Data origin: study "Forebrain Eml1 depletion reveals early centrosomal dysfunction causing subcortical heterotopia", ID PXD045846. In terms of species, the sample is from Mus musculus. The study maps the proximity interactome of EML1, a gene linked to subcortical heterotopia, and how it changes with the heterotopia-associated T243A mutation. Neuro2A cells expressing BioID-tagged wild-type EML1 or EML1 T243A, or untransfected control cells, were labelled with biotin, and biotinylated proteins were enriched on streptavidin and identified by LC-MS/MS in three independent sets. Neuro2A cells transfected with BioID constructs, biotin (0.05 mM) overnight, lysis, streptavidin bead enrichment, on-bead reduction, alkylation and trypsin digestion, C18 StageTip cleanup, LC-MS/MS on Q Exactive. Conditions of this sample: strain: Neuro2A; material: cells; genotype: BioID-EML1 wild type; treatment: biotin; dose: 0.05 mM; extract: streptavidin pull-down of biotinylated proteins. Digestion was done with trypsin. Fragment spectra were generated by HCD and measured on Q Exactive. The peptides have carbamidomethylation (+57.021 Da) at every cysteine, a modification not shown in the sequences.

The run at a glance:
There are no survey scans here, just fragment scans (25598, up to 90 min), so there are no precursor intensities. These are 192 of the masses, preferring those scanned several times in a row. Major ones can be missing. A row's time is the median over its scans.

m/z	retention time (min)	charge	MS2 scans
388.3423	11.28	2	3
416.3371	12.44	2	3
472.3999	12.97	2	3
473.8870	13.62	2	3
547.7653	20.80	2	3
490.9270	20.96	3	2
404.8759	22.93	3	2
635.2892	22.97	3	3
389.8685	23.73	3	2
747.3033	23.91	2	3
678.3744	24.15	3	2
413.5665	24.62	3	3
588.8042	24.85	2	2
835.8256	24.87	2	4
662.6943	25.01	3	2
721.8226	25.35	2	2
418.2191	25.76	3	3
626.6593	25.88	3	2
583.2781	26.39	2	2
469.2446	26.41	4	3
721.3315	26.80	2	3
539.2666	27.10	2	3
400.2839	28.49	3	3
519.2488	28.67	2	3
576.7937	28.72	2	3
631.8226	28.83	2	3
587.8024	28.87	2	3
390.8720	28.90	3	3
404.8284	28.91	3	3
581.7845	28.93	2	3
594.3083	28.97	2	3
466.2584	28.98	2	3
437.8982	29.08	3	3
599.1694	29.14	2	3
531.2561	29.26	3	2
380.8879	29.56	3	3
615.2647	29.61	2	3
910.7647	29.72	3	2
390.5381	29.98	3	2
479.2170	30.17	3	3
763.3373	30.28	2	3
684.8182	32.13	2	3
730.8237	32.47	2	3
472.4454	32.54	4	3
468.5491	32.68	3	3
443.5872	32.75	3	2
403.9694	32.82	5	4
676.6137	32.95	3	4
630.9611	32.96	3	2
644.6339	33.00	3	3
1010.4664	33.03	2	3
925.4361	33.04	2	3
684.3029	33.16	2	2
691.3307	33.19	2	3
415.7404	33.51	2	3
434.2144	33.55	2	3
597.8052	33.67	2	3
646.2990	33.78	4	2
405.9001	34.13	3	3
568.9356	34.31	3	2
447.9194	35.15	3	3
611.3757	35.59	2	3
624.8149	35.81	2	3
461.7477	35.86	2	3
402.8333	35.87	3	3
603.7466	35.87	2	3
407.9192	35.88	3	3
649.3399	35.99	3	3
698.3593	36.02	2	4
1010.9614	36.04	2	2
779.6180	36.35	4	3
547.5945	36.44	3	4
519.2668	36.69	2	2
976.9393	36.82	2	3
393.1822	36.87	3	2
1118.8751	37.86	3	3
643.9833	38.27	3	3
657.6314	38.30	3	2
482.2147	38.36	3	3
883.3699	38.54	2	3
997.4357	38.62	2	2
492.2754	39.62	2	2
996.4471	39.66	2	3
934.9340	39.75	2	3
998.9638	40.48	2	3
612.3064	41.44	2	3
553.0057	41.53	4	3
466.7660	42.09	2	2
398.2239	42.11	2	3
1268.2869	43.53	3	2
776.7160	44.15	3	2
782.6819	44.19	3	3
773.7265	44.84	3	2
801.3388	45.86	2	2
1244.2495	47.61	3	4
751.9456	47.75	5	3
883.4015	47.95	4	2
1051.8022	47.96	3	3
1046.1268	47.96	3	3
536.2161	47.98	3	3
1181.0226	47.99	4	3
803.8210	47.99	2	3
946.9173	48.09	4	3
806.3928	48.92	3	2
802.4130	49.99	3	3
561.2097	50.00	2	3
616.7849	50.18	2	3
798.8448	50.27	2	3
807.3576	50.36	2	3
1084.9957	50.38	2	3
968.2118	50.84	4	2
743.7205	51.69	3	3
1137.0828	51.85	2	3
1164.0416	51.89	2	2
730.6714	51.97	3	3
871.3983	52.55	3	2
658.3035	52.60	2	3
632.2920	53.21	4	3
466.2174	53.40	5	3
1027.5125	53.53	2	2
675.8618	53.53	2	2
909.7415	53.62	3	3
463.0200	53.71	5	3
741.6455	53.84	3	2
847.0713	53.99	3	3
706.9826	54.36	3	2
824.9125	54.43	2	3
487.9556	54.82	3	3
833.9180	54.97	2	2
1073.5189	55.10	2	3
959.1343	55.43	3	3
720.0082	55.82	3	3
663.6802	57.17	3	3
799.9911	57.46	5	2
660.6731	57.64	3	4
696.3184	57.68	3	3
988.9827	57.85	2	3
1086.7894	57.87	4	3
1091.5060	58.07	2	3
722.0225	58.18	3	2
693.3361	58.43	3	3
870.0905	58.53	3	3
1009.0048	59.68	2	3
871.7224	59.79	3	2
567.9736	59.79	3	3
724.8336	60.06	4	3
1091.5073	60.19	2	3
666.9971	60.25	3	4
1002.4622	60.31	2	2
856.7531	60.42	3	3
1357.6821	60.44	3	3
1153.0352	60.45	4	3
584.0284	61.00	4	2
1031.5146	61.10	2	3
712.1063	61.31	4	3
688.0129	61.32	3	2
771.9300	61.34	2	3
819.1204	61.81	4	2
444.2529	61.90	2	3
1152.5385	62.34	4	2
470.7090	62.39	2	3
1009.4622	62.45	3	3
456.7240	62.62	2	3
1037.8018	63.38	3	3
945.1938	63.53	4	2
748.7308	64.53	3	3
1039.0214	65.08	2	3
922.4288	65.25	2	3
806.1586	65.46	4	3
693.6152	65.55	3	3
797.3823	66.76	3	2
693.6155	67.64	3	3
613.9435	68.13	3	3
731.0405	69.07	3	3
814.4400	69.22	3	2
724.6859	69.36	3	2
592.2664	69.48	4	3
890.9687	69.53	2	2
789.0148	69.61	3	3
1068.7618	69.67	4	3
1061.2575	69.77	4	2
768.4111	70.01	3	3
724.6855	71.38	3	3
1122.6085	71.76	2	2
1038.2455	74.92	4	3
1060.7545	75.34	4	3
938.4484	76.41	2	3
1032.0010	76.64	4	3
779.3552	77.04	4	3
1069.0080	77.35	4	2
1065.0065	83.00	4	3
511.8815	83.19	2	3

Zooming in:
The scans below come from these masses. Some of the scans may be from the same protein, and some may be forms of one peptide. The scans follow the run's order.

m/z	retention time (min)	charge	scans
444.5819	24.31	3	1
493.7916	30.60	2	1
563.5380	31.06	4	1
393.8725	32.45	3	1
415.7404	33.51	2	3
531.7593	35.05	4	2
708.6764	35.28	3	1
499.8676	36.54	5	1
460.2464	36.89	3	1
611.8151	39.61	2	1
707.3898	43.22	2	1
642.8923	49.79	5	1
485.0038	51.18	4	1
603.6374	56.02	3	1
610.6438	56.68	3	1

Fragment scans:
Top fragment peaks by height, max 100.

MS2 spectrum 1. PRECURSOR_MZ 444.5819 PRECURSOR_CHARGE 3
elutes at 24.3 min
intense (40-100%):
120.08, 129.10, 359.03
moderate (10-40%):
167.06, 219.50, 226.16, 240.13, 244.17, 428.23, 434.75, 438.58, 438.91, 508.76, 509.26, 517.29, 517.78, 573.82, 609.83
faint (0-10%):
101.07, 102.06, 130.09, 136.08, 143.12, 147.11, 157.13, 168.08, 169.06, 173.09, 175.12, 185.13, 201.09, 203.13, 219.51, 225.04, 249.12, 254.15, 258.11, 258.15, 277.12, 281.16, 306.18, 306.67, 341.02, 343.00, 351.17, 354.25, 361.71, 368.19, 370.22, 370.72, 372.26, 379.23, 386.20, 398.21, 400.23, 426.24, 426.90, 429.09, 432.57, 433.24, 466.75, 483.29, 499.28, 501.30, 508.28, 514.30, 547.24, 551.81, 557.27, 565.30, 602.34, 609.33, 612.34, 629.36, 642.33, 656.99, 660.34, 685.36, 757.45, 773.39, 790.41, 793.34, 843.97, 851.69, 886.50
Candidates, best first:
* QGLFEKQEKPK 99%
Protein: Echinoderm microtubule-associated protein-like 1 (Eml1, Q05BC3)
Explained peaks:
a(1)	101.07
imm. E	102.06
imm. F	120.08
y(1)-H2O	129.10
y(1)-NH3	130.09
y(1)	147.11
b(2)-H2O	168.08
b(2)-NH3	169.06
y(2)-H2O	226.16
y(2)	244.17
b(3)-H2O	281.16
y(5)-H2O++	306.18
y(5)-NH3++	306.67
y(3)-H2O	354.25
int. EKQ-H2O	368.19
y(6)-H2O++	370.22
y(6)-NH3++	370.72
y(3)	372.26
y(6)++	379.23
int. EKQ	386.20
b(4)-H2O	428.23
y(7)-H2O++	434.75
precursor-H2O+++	438.58
precursor-H2O+++ isotope	438.91
y(4)-H2O	483.29
y(4)	501.30
y(8)-H2O++	508.28
int. KQEK	514.30
y(8)++	517.29
b(5)-H2O	557.27
y(10)++	602.34
y(5)-NH3	612.34
y(5)	629.36
b(6)-H2O	685.36
y(6)	757.45
y(7)	886.50

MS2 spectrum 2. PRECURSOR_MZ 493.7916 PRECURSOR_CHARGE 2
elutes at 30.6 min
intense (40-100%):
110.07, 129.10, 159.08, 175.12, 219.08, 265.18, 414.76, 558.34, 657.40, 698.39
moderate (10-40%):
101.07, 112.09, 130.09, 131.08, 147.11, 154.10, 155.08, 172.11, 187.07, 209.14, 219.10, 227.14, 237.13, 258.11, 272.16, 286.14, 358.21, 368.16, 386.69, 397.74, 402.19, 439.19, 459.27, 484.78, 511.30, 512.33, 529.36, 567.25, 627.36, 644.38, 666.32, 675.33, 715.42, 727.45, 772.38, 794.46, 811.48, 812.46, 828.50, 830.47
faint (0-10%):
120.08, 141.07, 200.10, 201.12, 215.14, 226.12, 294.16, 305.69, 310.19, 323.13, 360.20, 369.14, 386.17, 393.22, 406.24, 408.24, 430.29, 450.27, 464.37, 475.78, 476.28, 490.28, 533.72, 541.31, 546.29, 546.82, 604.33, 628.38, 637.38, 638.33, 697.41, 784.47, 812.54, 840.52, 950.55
Candidates, best first:
* SALADVVRR 99%
Protein: Echinoderm microtubule-associated protein-like 1 (Eml1, Q05BC3)
Explained peaks:
imm. R-NH3	112.09
a(2)	131.08
b(2)-H2O	141.07
b(2)	159.08
y(1)	175.12
int. AD	187.07
y(4)++	265.18
b(3)	272.16
int. ADV	286.14
y(6)++	358.21
y(7)-NH3++	406.24
y(7)++	414.76
y(3)	430.29
y(8)++	450.27
precursor-H2O++	484.78
y(4)-NH3	512.33
y(4)	529.36
y(5)-NH3	627.36
y(5)	644.38
y(6)-H2O	697.41
y(6)-NH3	698.39
y(6)	715.42
a(8)	784.47
y(7)-NH3	811.48
b(8)	812.46
y(7)	828.50

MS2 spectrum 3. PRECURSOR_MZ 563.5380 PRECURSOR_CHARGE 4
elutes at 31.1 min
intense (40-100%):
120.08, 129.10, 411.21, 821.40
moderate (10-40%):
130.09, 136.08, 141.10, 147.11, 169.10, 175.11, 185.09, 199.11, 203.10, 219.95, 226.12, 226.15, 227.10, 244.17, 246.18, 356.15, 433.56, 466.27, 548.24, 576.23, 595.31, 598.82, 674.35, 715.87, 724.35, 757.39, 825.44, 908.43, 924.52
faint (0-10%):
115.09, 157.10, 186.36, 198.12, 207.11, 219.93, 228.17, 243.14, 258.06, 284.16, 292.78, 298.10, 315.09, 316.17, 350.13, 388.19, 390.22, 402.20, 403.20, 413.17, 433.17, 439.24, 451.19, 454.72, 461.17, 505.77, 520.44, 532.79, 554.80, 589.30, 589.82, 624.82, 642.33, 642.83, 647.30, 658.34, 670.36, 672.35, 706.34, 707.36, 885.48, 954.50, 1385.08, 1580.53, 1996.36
Candidates, best first:
* KNSESKPKEPAFSPEEGYVK 99%
Protein: Echinoderm microtubule-associated protein-like 1 (Eml1, Q05BC3)
Explained peaks:
imm. F	120.08
y(1)-H2O	129.10
y(1)-NH3	130.09
imm. Y	136.08
int. PA-CO	141.10
y(1)	147.11
int. SP-CO	157.10
int. PA	169.10
int. SP	185.09
int. EP-CO	199.11
b(2)-NH3	226.12
int. KP	226.15
int. EP	227.10
y(2)-H2O	228.17
b(2)	243.14
y(2)	246.18
int. PAF	316.17
int. EGY	350.13
int. PEE	356.15
y(7)-H2O++	402.20
int. PAFS	403.20
y(7)++	411.21
int. PEEG	413.17
y(8)++	454.72
y(4)	466.27
b(9)-H2O++	505.77
int. PEEGY	576.23
b(11)-H2O++	589.82
y(5)	595.31
b(11)++	598.82
int. PKEPAF	670.36
b(12)++	672.35
b(6)	674.35
y(6)-H2O	706.34
b(13)-NH3++	707.36
b(13)++	715.87
y(6)	724.35
y(7)	821.40
y(8)	908.43

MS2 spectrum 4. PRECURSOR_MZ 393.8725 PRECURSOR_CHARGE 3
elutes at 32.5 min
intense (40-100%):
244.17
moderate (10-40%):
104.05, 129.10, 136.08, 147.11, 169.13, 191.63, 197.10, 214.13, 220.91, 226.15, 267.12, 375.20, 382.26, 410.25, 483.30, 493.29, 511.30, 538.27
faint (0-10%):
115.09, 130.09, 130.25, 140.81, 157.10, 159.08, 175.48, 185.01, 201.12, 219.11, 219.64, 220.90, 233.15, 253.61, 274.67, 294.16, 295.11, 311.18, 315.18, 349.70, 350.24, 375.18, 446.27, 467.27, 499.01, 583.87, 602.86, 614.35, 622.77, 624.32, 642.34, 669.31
Candidates, best first:
* GRPVTMYMPK 99%
Protein: Echinoderm microtubule-associated protein-like 1 (Eml1, Q05BC3)
Explained peaks:
imm. M	104.05
y(1)-H2O	129.10
y(1)-NH3	130.09
imm. Y	136.08
y(1)	147.11
b(2)-NH3	197.10
int. VT	201.12
b(2)	214.13
y(2)-H2O	226.15
y(2)	244.17
int. MY-CO	267.12
b(3)-NH3	294.16
int. MY	295.11
b(3)	311.18
y(3)	375.20
a(4)	382.26
b(4)	410.25
a(5)	483.30
b(5)-H2O	493.29
b(5)	511.30
y(4)	538.27
a(6)	614.35
b(6)-H2O	624.32
b(6)	642.34
y(5)	669.31

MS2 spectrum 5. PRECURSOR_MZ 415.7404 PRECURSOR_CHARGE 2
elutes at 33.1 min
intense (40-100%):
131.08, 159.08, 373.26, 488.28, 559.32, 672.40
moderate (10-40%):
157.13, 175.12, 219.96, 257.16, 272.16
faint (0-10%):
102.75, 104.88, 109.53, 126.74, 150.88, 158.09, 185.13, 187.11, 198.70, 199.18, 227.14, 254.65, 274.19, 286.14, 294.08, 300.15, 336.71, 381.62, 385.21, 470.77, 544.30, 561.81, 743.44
Compared with scan 2, this peptide measures about 156.10 Da lighter. The peaks in common include that scan's b(2), b(3) and y(1). Shifted by that mass: scan 2's y(3) to 274.19 (y(2) here), y(4) to 373.26 (y(3) here), y(5) to 488.28 (y(4) here), y(6) to 559.32 (y(5) here), y(7) to 672.40 (y(6) here).
Candidates, best first:
* SALADVVR 99%
Protein: Echinoderm microtubule-associated protein-like 1 (Eml1, Q05BC3)
Explained peaks:
a(2)	131.08
int. AL-CO	157.13
y(1)-NH3	158.09
b(2)	159.08
y(1)	175.12
int. AL	185.13
y(2)-NH3	257.16
b(3)	272.16
y(2)	274.19
int. ADV	286.14
int. LAD	300.15
y(6)++	336.71
y(3)	373.26
int. ADVV	385.21
y(4)	488.28
y(5)	559.32
y(6)	672.40
y(7)	743.44

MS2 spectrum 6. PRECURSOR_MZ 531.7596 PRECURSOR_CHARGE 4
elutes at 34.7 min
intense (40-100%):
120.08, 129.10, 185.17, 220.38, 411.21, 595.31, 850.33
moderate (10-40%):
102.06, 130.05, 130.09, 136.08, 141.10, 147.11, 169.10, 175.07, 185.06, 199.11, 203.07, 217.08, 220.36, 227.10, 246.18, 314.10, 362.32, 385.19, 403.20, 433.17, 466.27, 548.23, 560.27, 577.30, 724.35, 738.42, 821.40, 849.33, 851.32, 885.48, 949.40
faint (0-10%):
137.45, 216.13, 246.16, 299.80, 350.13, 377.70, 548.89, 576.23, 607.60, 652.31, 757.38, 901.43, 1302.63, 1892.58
Against scan 3, this peptide measures about 127.11 Da lighter. Recurring here: that scan's y(1), y(2), y(4), y(5), y(6), y(7) and y(7)++. Moved by the same mass, divided by the ion's charge: that scan's b(13)++ to 652.31 (b(12)++ here).
Candidates, best first:
* N[Deamidated]SESKPKEPAFSPEEGYVK 90%
Protein: Echinoderm microtubule-associated protein-like 1 (Eml1, Q05BC3)
Explained peaks:
imm. E	102.06
imm. F	120.08
y(1)-H2O	129.10
y(1)-NH3	130.09
imm. Y	136.08
int. PA-CO	141.10
y(1)	147.11
int. PA	169.10
a(2)	175.07
b(2)-H2O	185.06
int. EP-CO	199.11
b(2)	203.07
int. SK	216.13
int. SE	217.08
int. EP	227.10
y(2)	246.18
b(3)-H2O	314.10
int. EGY	350.13
int. PAFS	403.20
y(7)++	411.21
y(4)	466.27
int. PEEGY	576.23
y(5)-H2O	577.30
y(5)	595.31
b(12)++	652.31
y(6)	724.35
y(7)	821.40
b(8)	901.43

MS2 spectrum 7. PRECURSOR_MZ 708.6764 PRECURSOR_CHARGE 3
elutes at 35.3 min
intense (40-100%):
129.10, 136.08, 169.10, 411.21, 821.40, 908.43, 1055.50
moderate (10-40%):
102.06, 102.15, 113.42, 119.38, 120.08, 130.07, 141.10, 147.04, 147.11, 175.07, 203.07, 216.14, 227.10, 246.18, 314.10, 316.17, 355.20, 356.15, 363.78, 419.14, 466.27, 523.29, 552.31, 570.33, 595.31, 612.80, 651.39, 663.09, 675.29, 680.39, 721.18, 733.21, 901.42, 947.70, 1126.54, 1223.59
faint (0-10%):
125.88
Same neutral mass as scan 6, in a different charge state. The peaks in common include that scan's b(2), b(8), y(1), y(2), y(4), y(5), y(7) and y(7)++.
Candidates, best first:
* N[Deamidated]SESKPKEPAFSPEEGYVK 98%
Protein: Echinoderm microtubule-associated protein-like 1 (Eml1, Q05BC3)
Explained peaks:
imm. E	102.06
imm. F	120.08
y(1)-H2O	129.10
imm. Y	136.08
int. PA-CO	141.10
y(1)	147.11
int. PA	169.10
a(2)	175.07
b(2)	203.07
int. SK	216.14
int. EP	227.10
y(2)	246.18
b(3)-H2O	314.10
int. PAF	316.17
int. PKE	355.20
int. PEE	356.15
y(7)++	411.21
b(4)	419.14
y(4)	466.27
int. PKEPA	523.29
y(5)	595.31
int. PEEGYV	675.29
y(7)	821.40
b(8)	901.42
y(8)	908.43
y(9)	1055.50
y(10)	1126.54
y(11)	1223.59

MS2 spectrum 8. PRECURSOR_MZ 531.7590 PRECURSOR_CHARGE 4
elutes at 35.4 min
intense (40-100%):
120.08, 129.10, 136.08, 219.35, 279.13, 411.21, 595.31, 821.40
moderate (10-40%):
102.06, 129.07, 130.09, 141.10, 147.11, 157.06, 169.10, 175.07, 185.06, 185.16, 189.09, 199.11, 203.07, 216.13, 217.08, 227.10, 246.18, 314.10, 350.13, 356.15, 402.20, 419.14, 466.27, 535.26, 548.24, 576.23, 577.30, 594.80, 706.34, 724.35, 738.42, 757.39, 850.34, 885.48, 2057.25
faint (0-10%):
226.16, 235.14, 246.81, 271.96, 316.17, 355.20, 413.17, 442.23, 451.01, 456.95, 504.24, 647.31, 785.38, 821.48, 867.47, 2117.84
Same neutral mass as scan 7, at another charge and at about the same time. Shared peaks include scan 7's b(2), b(4), y(1), y(2), y(4), y(5), y(7) and y(7)++.
Candidates, best first:
* N[Deamidated]SESKPKEPAFSPEEGYVK 98%
Protein: Echinoderm microtubule-associated protein-like 1 (Eml1, Q05BC3)
Explained peaks:
imm. E	102.06
imm. F	120.08
y(1)-H2O	129.10
y(1)-NH3	130.09
imm. Y	136.08
int. PA-CO	141.10
y(1)	147.11
int. PA	169.10
a(2)	175.07
b(2)-H2O	185.06
int. SE-CO	189.09
int. EP-CO	199.11
b(2)	203.07
int. SK	216.13
int. SE	217.08
int. KP	226.16
int. EP	227.10
y(2)	246.18
b(3)-H2O	314.10
int. PAF	316.17
int. EGY	350.13
int. PKE	355.20
int. PEE	356.15
y(7)-H2O++	402.20
y(7)++	411.21
int. PEEG	413.17
b(4)	419.14
int. ESKP	442.23
y(4)	466.27
b(10)++	535.26
int. PEEGY	576.23
y(5)-H2O	577.30
y(5)	595.31
y(6)-H2O	706.34
y(6)	724.35
y(7)	821.40

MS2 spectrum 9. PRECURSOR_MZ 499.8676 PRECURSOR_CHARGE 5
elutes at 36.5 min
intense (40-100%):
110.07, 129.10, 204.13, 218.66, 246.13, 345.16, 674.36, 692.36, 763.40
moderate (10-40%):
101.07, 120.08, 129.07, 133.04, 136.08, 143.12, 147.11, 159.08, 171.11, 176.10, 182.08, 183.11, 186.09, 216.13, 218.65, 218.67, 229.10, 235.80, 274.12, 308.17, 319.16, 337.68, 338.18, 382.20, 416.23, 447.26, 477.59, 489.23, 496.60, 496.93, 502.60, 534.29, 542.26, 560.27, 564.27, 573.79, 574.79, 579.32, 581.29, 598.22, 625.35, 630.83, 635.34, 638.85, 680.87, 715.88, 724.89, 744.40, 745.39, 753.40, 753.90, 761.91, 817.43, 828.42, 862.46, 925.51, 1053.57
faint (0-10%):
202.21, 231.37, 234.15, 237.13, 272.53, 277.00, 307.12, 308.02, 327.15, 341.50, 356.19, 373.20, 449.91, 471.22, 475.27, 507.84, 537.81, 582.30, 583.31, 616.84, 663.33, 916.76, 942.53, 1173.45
Candidates, best first:
* CLAVHPDRITIATGQVAGTSKDGK 99%
Protein: Echinoderm microtubule-associated protein-like 1 (Eml1, Q05BC3)
Explained peaks:
imm. Q	101.07
imm. H	110.07
int. AG	129.07
y(1)-H2O	129.10
a(1)	133.04
int. AV-CO	143.12
y(1)	147.11
int. TG	159.08
int. AV	171.11
int. GQ	186.09
y(2)	204.13
int. SK	216.13
int. VH	237.13
a(2)	246.13
b(2)	274.12
int. AVH	308.17
y(3)	319.16
b(3)-H2O	327.15
y(7)-H2O++	337.68
b(3)	345.16
int. GQVA	356.19
y(8)-H2O++	373.20
y(8)++	382.20
y(4)	447.26
b(12)+++	449.91
b(14)+++	502.60
y(5)	534.29
b(10)-NH3++	573.79
b(5)	581.29
b(10)++	582.30
y(6)	635.34
b(11)++	638.85
b(12)++	674.36
y(7)	692.36
b(13)-H2O++	715.88
b(13)++	724.89
b(14)-H2O++	744.40
y(8)-H2O	745.39
b(14)++	753.40
b(14)++ isotope	753.90
y(8)	763.40
b(15)++	817.43
y(9)	862.46

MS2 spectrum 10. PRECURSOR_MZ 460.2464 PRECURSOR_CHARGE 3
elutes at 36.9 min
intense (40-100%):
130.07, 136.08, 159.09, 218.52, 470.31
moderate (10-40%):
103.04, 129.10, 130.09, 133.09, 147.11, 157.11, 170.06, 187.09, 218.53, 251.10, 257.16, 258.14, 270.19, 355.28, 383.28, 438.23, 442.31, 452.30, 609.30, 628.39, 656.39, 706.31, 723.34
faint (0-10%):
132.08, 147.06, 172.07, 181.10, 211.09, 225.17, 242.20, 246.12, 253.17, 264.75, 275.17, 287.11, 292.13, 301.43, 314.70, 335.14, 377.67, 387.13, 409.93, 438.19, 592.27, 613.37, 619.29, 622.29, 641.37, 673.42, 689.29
Candidates, best first:
* RLISWNGNYQK 99%
Protein: Echinoderm microtubule-associated protein-like 1 (Eml1, Q05BC3)
Explained peaks:
y(1)-H2O	129.10
y(1)-NH3	130.09
imm. Y	136.08
y(1)	147.11
imm. W	159.09
int. NG	172.07
a(2)	242.20
b(2)-NH3	253.17
y(2)-H2O	257.16
y(2)-NH3	258.14
b(2)	270.19
y(2)	275.17
int. YQ	292.13
int. GNY	335.14
a(3)	355.28
b(3)	383.28
y(3)	438.23
a(4)	442.31
b(4)-H2O	452.30
b(4)	470.31
y(5)-NH3	592.27
y(5)	609.30
a(5)	628.39
b(5)	656.39
y(6)-NH3	706.31
y(6)	723.34

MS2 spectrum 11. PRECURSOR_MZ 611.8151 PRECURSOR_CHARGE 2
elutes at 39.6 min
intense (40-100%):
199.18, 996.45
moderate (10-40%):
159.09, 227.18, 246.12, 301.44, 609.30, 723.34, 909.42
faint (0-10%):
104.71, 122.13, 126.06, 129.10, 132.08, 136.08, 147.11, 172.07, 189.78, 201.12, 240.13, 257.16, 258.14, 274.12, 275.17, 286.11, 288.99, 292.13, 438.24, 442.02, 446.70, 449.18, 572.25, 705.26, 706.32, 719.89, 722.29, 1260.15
Against scan 10, the neutral mass is about 156.10 Da lighter. Shared peaks include scan 10's y(1), y(2), y(3), y(5) and y(6). Moved by the same mass: that scan's b(3) to 227.18 (b(2) here).
Candidates, best first:
* LISWNGNYQK 99%
Protein: Echinoderm microtubule-associated protein-like 1 (Eml1, Q05BC3)
Explained peaks:
y(1)-H2O	129.10
imm. Y	136.08
y(1)	147.11
imm. W	159.09
int. NG	172.07
a(2)	199.18
int. IS	201.12
b(2)	227.18
int. SW-CO	246.12
y(2)-H2O	257.16
y(2)-NH3	258.14
int. SW	274.12
y(2)	275.17
int. NGN	286.11
int. YQ	292.13
y(3)	438.24
y(7)-NH3++	446.70
int. NGNY	449.18
y(5)	609.30
y(6)-NH3	706.32
y(6)	723.34
y(7)	909.42
y(8)	996.45

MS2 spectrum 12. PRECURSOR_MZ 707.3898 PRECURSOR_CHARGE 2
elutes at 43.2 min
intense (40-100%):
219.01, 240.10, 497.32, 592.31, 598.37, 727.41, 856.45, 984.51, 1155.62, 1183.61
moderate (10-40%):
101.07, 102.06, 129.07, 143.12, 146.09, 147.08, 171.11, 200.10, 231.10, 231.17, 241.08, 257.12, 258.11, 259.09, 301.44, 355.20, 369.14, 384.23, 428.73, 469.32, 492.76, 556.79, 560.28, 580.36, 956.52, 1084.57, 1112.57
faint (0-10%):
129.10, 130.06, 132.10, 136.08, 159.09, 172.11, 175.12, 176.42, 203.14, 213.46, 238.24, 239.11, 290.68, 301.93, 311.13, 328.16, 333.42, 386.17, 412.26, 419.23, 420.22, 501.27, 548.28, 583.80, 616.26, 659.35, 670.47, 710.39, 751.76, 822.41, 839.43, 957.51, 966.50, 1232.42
Candidates, best first:
* RLNITEEQQAVL 99%
Protein: Echinoderm microtubule-associated protein-like 1 (Eml1, Q05BC3)
Explained peaks:
imm. Q	101.07
imm. E	102.06
y(1)	132.10
int. AV-CO	143.12
int. AV	171.11
int. QA-CO	172.11
int. QA	200.10
int. TE	231.10
y(2)	231.17
int. EQ-H2O	240.10
int. EE-H2O	241.08
int. QQ	257.12
int. EQ	258.11
int. EE	259.09
int. QQA	328.16
b(6)-H2O++	355.20
b(3)	384.23
int. EQQ	386.17
y(4)-H2O	412.26
b(7)-NH3++	420.22
b(7)++	428.73
a(4)	469.32
b(8)++	492.76
b(4)	497.32
b(9)-NH3++	548.28
b(9)++	556.79
b(5)-H2O	580.36
b(10)-NH3++	583.80
b(10)++	592.31
b(5)	598.37
b(6)-NH3	710.39
b(6)	727.41
b(7)-NH3	839.43
b(7)	856.45
a(8)	956.52
b(8)-H2O	966.50
b(8)	984.51
a(9)	1084.57
b(9)	1112.57
a(10)	1155.62
b(10)	1183.61

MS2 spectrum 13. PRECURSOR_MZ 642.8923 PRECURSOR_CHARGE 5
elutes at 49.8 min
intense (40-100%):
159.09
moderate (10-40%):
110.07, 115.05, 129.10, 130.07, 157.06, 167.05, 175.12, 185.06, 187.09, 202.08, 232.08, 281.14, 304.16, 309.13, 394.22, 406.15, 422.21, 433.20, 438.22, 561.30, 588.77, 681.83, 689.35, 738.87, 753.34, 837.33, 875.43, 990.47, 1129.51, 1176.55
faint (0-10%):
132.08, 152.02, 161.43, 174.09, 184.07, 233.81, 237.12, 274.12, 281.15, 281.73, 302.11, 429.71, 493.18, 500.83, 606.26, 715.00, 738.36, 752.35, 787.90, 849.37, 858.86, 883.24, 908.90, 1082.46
Candidates, best first:
* SNGGGHLCAVDDSNDHVLSVWDWQKEER 99%
Protein: Echinoderm microtubule-associated protein-like 1 (Eml1, Q05BC3)
Explained peaks:
imm. H	110.07
int. GG	115.05
imm. W	159.09
a(2)	174.09
y(1)	175.12
b(2)-H2O	184.07
b(2)-NH3	185.06
b(2)	202.08
int. CA	232.08
int. LC	274.12
y(4)++	281.15
int. WD	302.11
y(2)	304.16
int. GGGH	309.13
y(6)-NH3++	429.71
y(3)	433.20
y(6)++	438.22
b(6)-NH3	493.18
y(4)	561.30
y(8)++	588.77
b(7)-NH3	606.26
y(10)++	681.83
y(5)	689.35
y(17)+++	715.00
y(11)++	738.36
y(11)++ isotope	738.87
y(18)+++	753.34
y(12)++	787.90
b(9)-NH3	837.33
y(6)	875.43
y(7)	990.47
y(18)++	1129.51
y(8)	1176.55

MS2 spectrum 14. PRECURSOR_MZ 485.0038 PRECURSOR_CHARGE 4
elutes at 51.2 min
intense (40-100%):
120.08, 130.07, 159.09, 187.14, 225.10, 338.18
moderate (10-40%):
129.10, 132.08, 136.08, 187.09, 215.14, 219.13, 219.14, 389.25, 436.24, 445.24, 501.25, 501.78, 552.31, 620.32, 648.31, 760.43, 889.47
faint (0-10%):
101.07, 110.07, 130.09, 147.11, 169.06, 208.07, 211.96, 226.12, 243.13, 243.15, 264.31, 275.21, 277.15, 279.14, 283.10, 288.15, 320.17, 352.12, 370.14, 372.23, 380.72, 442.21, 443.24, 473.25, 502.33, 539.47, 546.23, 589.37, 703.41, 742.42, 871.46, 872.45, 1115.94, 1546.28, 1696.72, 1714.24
Candidates, best first:
* SHLYFWTLEGNSLNKK 99%
Protein: Echinoderm microtubule-associated protein-like 1 (Eml1, Q05BC3)
Explained peaks:
imm. H	110.07
imm. F	120.08
y(1)-H2O	129.10
y(1)-NH3	130.09
imm. Y	136.08
y(1)	147.11
imm. W	159.09
int. TL-CO	187.14
int. TL	215.14
b(2)	225.10
int. LE	243.13
int. NK	243.15
y(2)	275.21
int. LY	277.15
b(3)-H2O	320.17
b(3)	338.18
y(3)-NH3	372.23
y(7)++	380.72
y(3)	389.25
y(8)-H2O++	436.24
y(8)++	445.24
a(4)	473.25
b(4)	501.25
y(9)++	501.78
y(4)	502.33
y(10)++	552.31
y(5)	589.37
a(5)	620.32
b(5)	648.31
y(6)	703.41
y(7)-H2O	742.42
y(7)	760.43
y(8)-H2O	871.46
y(8)-NH3	872.45
y(8)	889.47

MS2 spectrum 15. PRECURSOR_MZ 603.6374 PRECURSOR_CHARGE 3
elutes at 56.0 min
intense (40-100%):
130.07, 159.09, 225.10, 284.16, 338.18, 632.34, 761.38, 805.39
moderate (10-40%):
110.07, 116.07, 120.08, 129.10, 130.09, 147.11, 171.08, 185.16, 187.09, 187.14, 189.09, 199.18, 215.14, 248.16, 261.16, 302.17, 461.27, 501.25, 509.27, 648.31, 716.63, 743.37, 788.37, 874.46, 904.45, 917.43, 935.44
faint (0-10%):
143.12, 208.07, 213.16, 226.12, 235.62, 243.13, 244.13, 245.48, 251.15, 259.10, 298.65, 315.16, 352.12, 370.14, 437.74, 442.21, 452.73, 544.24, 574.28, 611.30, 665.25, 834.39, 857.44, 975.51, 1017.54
Against scan 14, the neutral mass is about 128.10 Da lighter. Recurring here: that scan's b(2), b(3), b(4), b(5) and y(1). Shifted by that mass, divided by the ion's charge: scan 14's y(3) to 261.16 (y(2) here), y(5) to 461.27 (y(4) here), y(7) to 632.34 (y(6) here), y(8) to 761.38 (y(7) here), y(9)++ to 437.74 (y(8)++ here).
Candidates, best first:
* SHLYFWTLEGNSLNK 99%
Protein: Echinoderm microtubule-associated protein-like 1 (Eml1, Q05BC3)
Explained peaks:
imm. H	110.07
imm. F	120.08
y(1)-H2O	129.10
y(1)-NH3	130.09
y(1)	147.11
imm. W	159.09
int. TL-CO	187.14
int. TL	215.14
b(2)	225.10
int. LE	243.13
y(2)-NH3	244.13
int. HL	251.15
int. GNS	259.10
y(2)	261.16
int. NSL	315.16
b(3)	338.18
y(8)++	437.74
y(4)	461.27
b(4)	501.25
y(6)	632.34
b(5)	648.31
y(7)-H2O	743.37
y(7)	761.38
b(6)	834.39
y(8)-NH3	857.44
y(8)	874.46
b(7)-H2O	917.43
b(7)	935.44
y(9)	975.51

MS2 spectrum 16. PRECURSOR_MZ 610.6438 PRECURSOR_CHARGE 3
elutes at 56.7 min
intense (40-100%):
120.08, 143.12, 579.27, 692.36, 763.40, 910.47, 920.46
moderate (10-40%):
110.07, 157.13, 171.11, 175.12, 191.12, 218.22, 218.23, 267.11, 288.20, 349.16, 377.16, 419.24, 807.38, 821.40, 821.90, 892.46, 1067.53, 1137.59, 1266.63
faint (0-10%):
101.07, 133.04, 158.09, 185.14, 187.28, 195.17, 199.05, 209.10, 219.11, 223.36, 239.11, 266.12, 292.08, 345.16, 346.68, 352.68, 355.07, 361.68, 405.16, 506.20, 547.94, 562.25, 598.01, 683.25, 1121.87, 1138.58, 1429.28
Candidates, best first:
* AVQGAHEGGIFALCMLR 99%
Protein: Echinoderm microtubule-associated protein-like 1 (Eml1, Q05BC3)
Explained peaks:
imm. Q	101.07
imm. H	110.07
imm. F	120.08
imm. C(cam)	133.04
a(2)	143.12
y(1)-NH3	158.09
b(2)	171.11
y(1)	175.12
int. FA-CO	191.12
int. AH	209.10
int. FA	219.11
int. HE-CO	239.11
int. GAH	266.12
int. HE	267.11
y(2)	288.20
int. CM	292.08
int. ALC	345.16
y(5)++	346.68
int. LCM	405.16
y(3)	419.24
y(4)-NH3	562.25
y(4)	579.27
y(5)	692.36
y(6)	763.40
b(9)	807.38
y(15)-H2O++	821.40
y(15)-NH3++	821.90
a(10)	892.46
y(7)	910.47
b(10)	920.46
b(11)	1067.53
y(10)	1137.59
y(11)	1266.63

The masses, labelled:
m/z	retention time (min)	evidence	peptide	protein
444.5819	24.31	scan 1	QGLFEKQEKPK	Eml1
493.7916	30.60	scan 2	SALADVVRR	Eml1
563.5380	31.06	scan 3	KNSESKPKEPAFSPEEGYVK	Eml1
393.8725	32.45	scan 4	GRPVTMYMPK	Eml1
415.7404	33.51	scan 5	SALADVVR	Eml1
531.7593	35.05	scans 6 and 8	N[Deamidated]SESKPKEPAFSPEEGYVK	Eml1
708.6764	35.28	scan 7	N[Deamidated]SESKPKEPAFSPEEGYVK	Eml1
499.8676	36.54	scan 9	CLAVHPDRITIATGQVAGTSKDGK	Eml1
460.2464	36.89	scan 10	RLISWNGNYQK	Eml1
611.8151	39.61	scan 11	LISWNGNYQK	Eml1
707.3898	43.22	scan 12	RLNITEEQQAVL	Eml1
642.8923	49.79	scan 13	SNGGGHLCAVDDSNDHVLSVWDWQKEER	Eml1
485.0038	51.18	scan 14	SHLYFWTLEGNSLNKK	Eml1
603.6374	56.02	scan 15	SHLYFWTLEGNSLNK	Eml1
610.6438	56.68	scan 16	AVQGAHEGGIFALCMLR	Eml1

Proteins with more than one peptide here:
- Scans 1, 2, 3, 4, 5, 6, 7, 8, 9, 10, 11, 12, 13, 14, 15 and 16: 14 peptides of Echinoderm microtubule-associated protein-like 1 (Eml1, Q05BC3). These scans cover residues 57-76, 168-187, 192-201, 275-298, 335-362, 392-418, 453-469 and 482-492 of its 814 residues.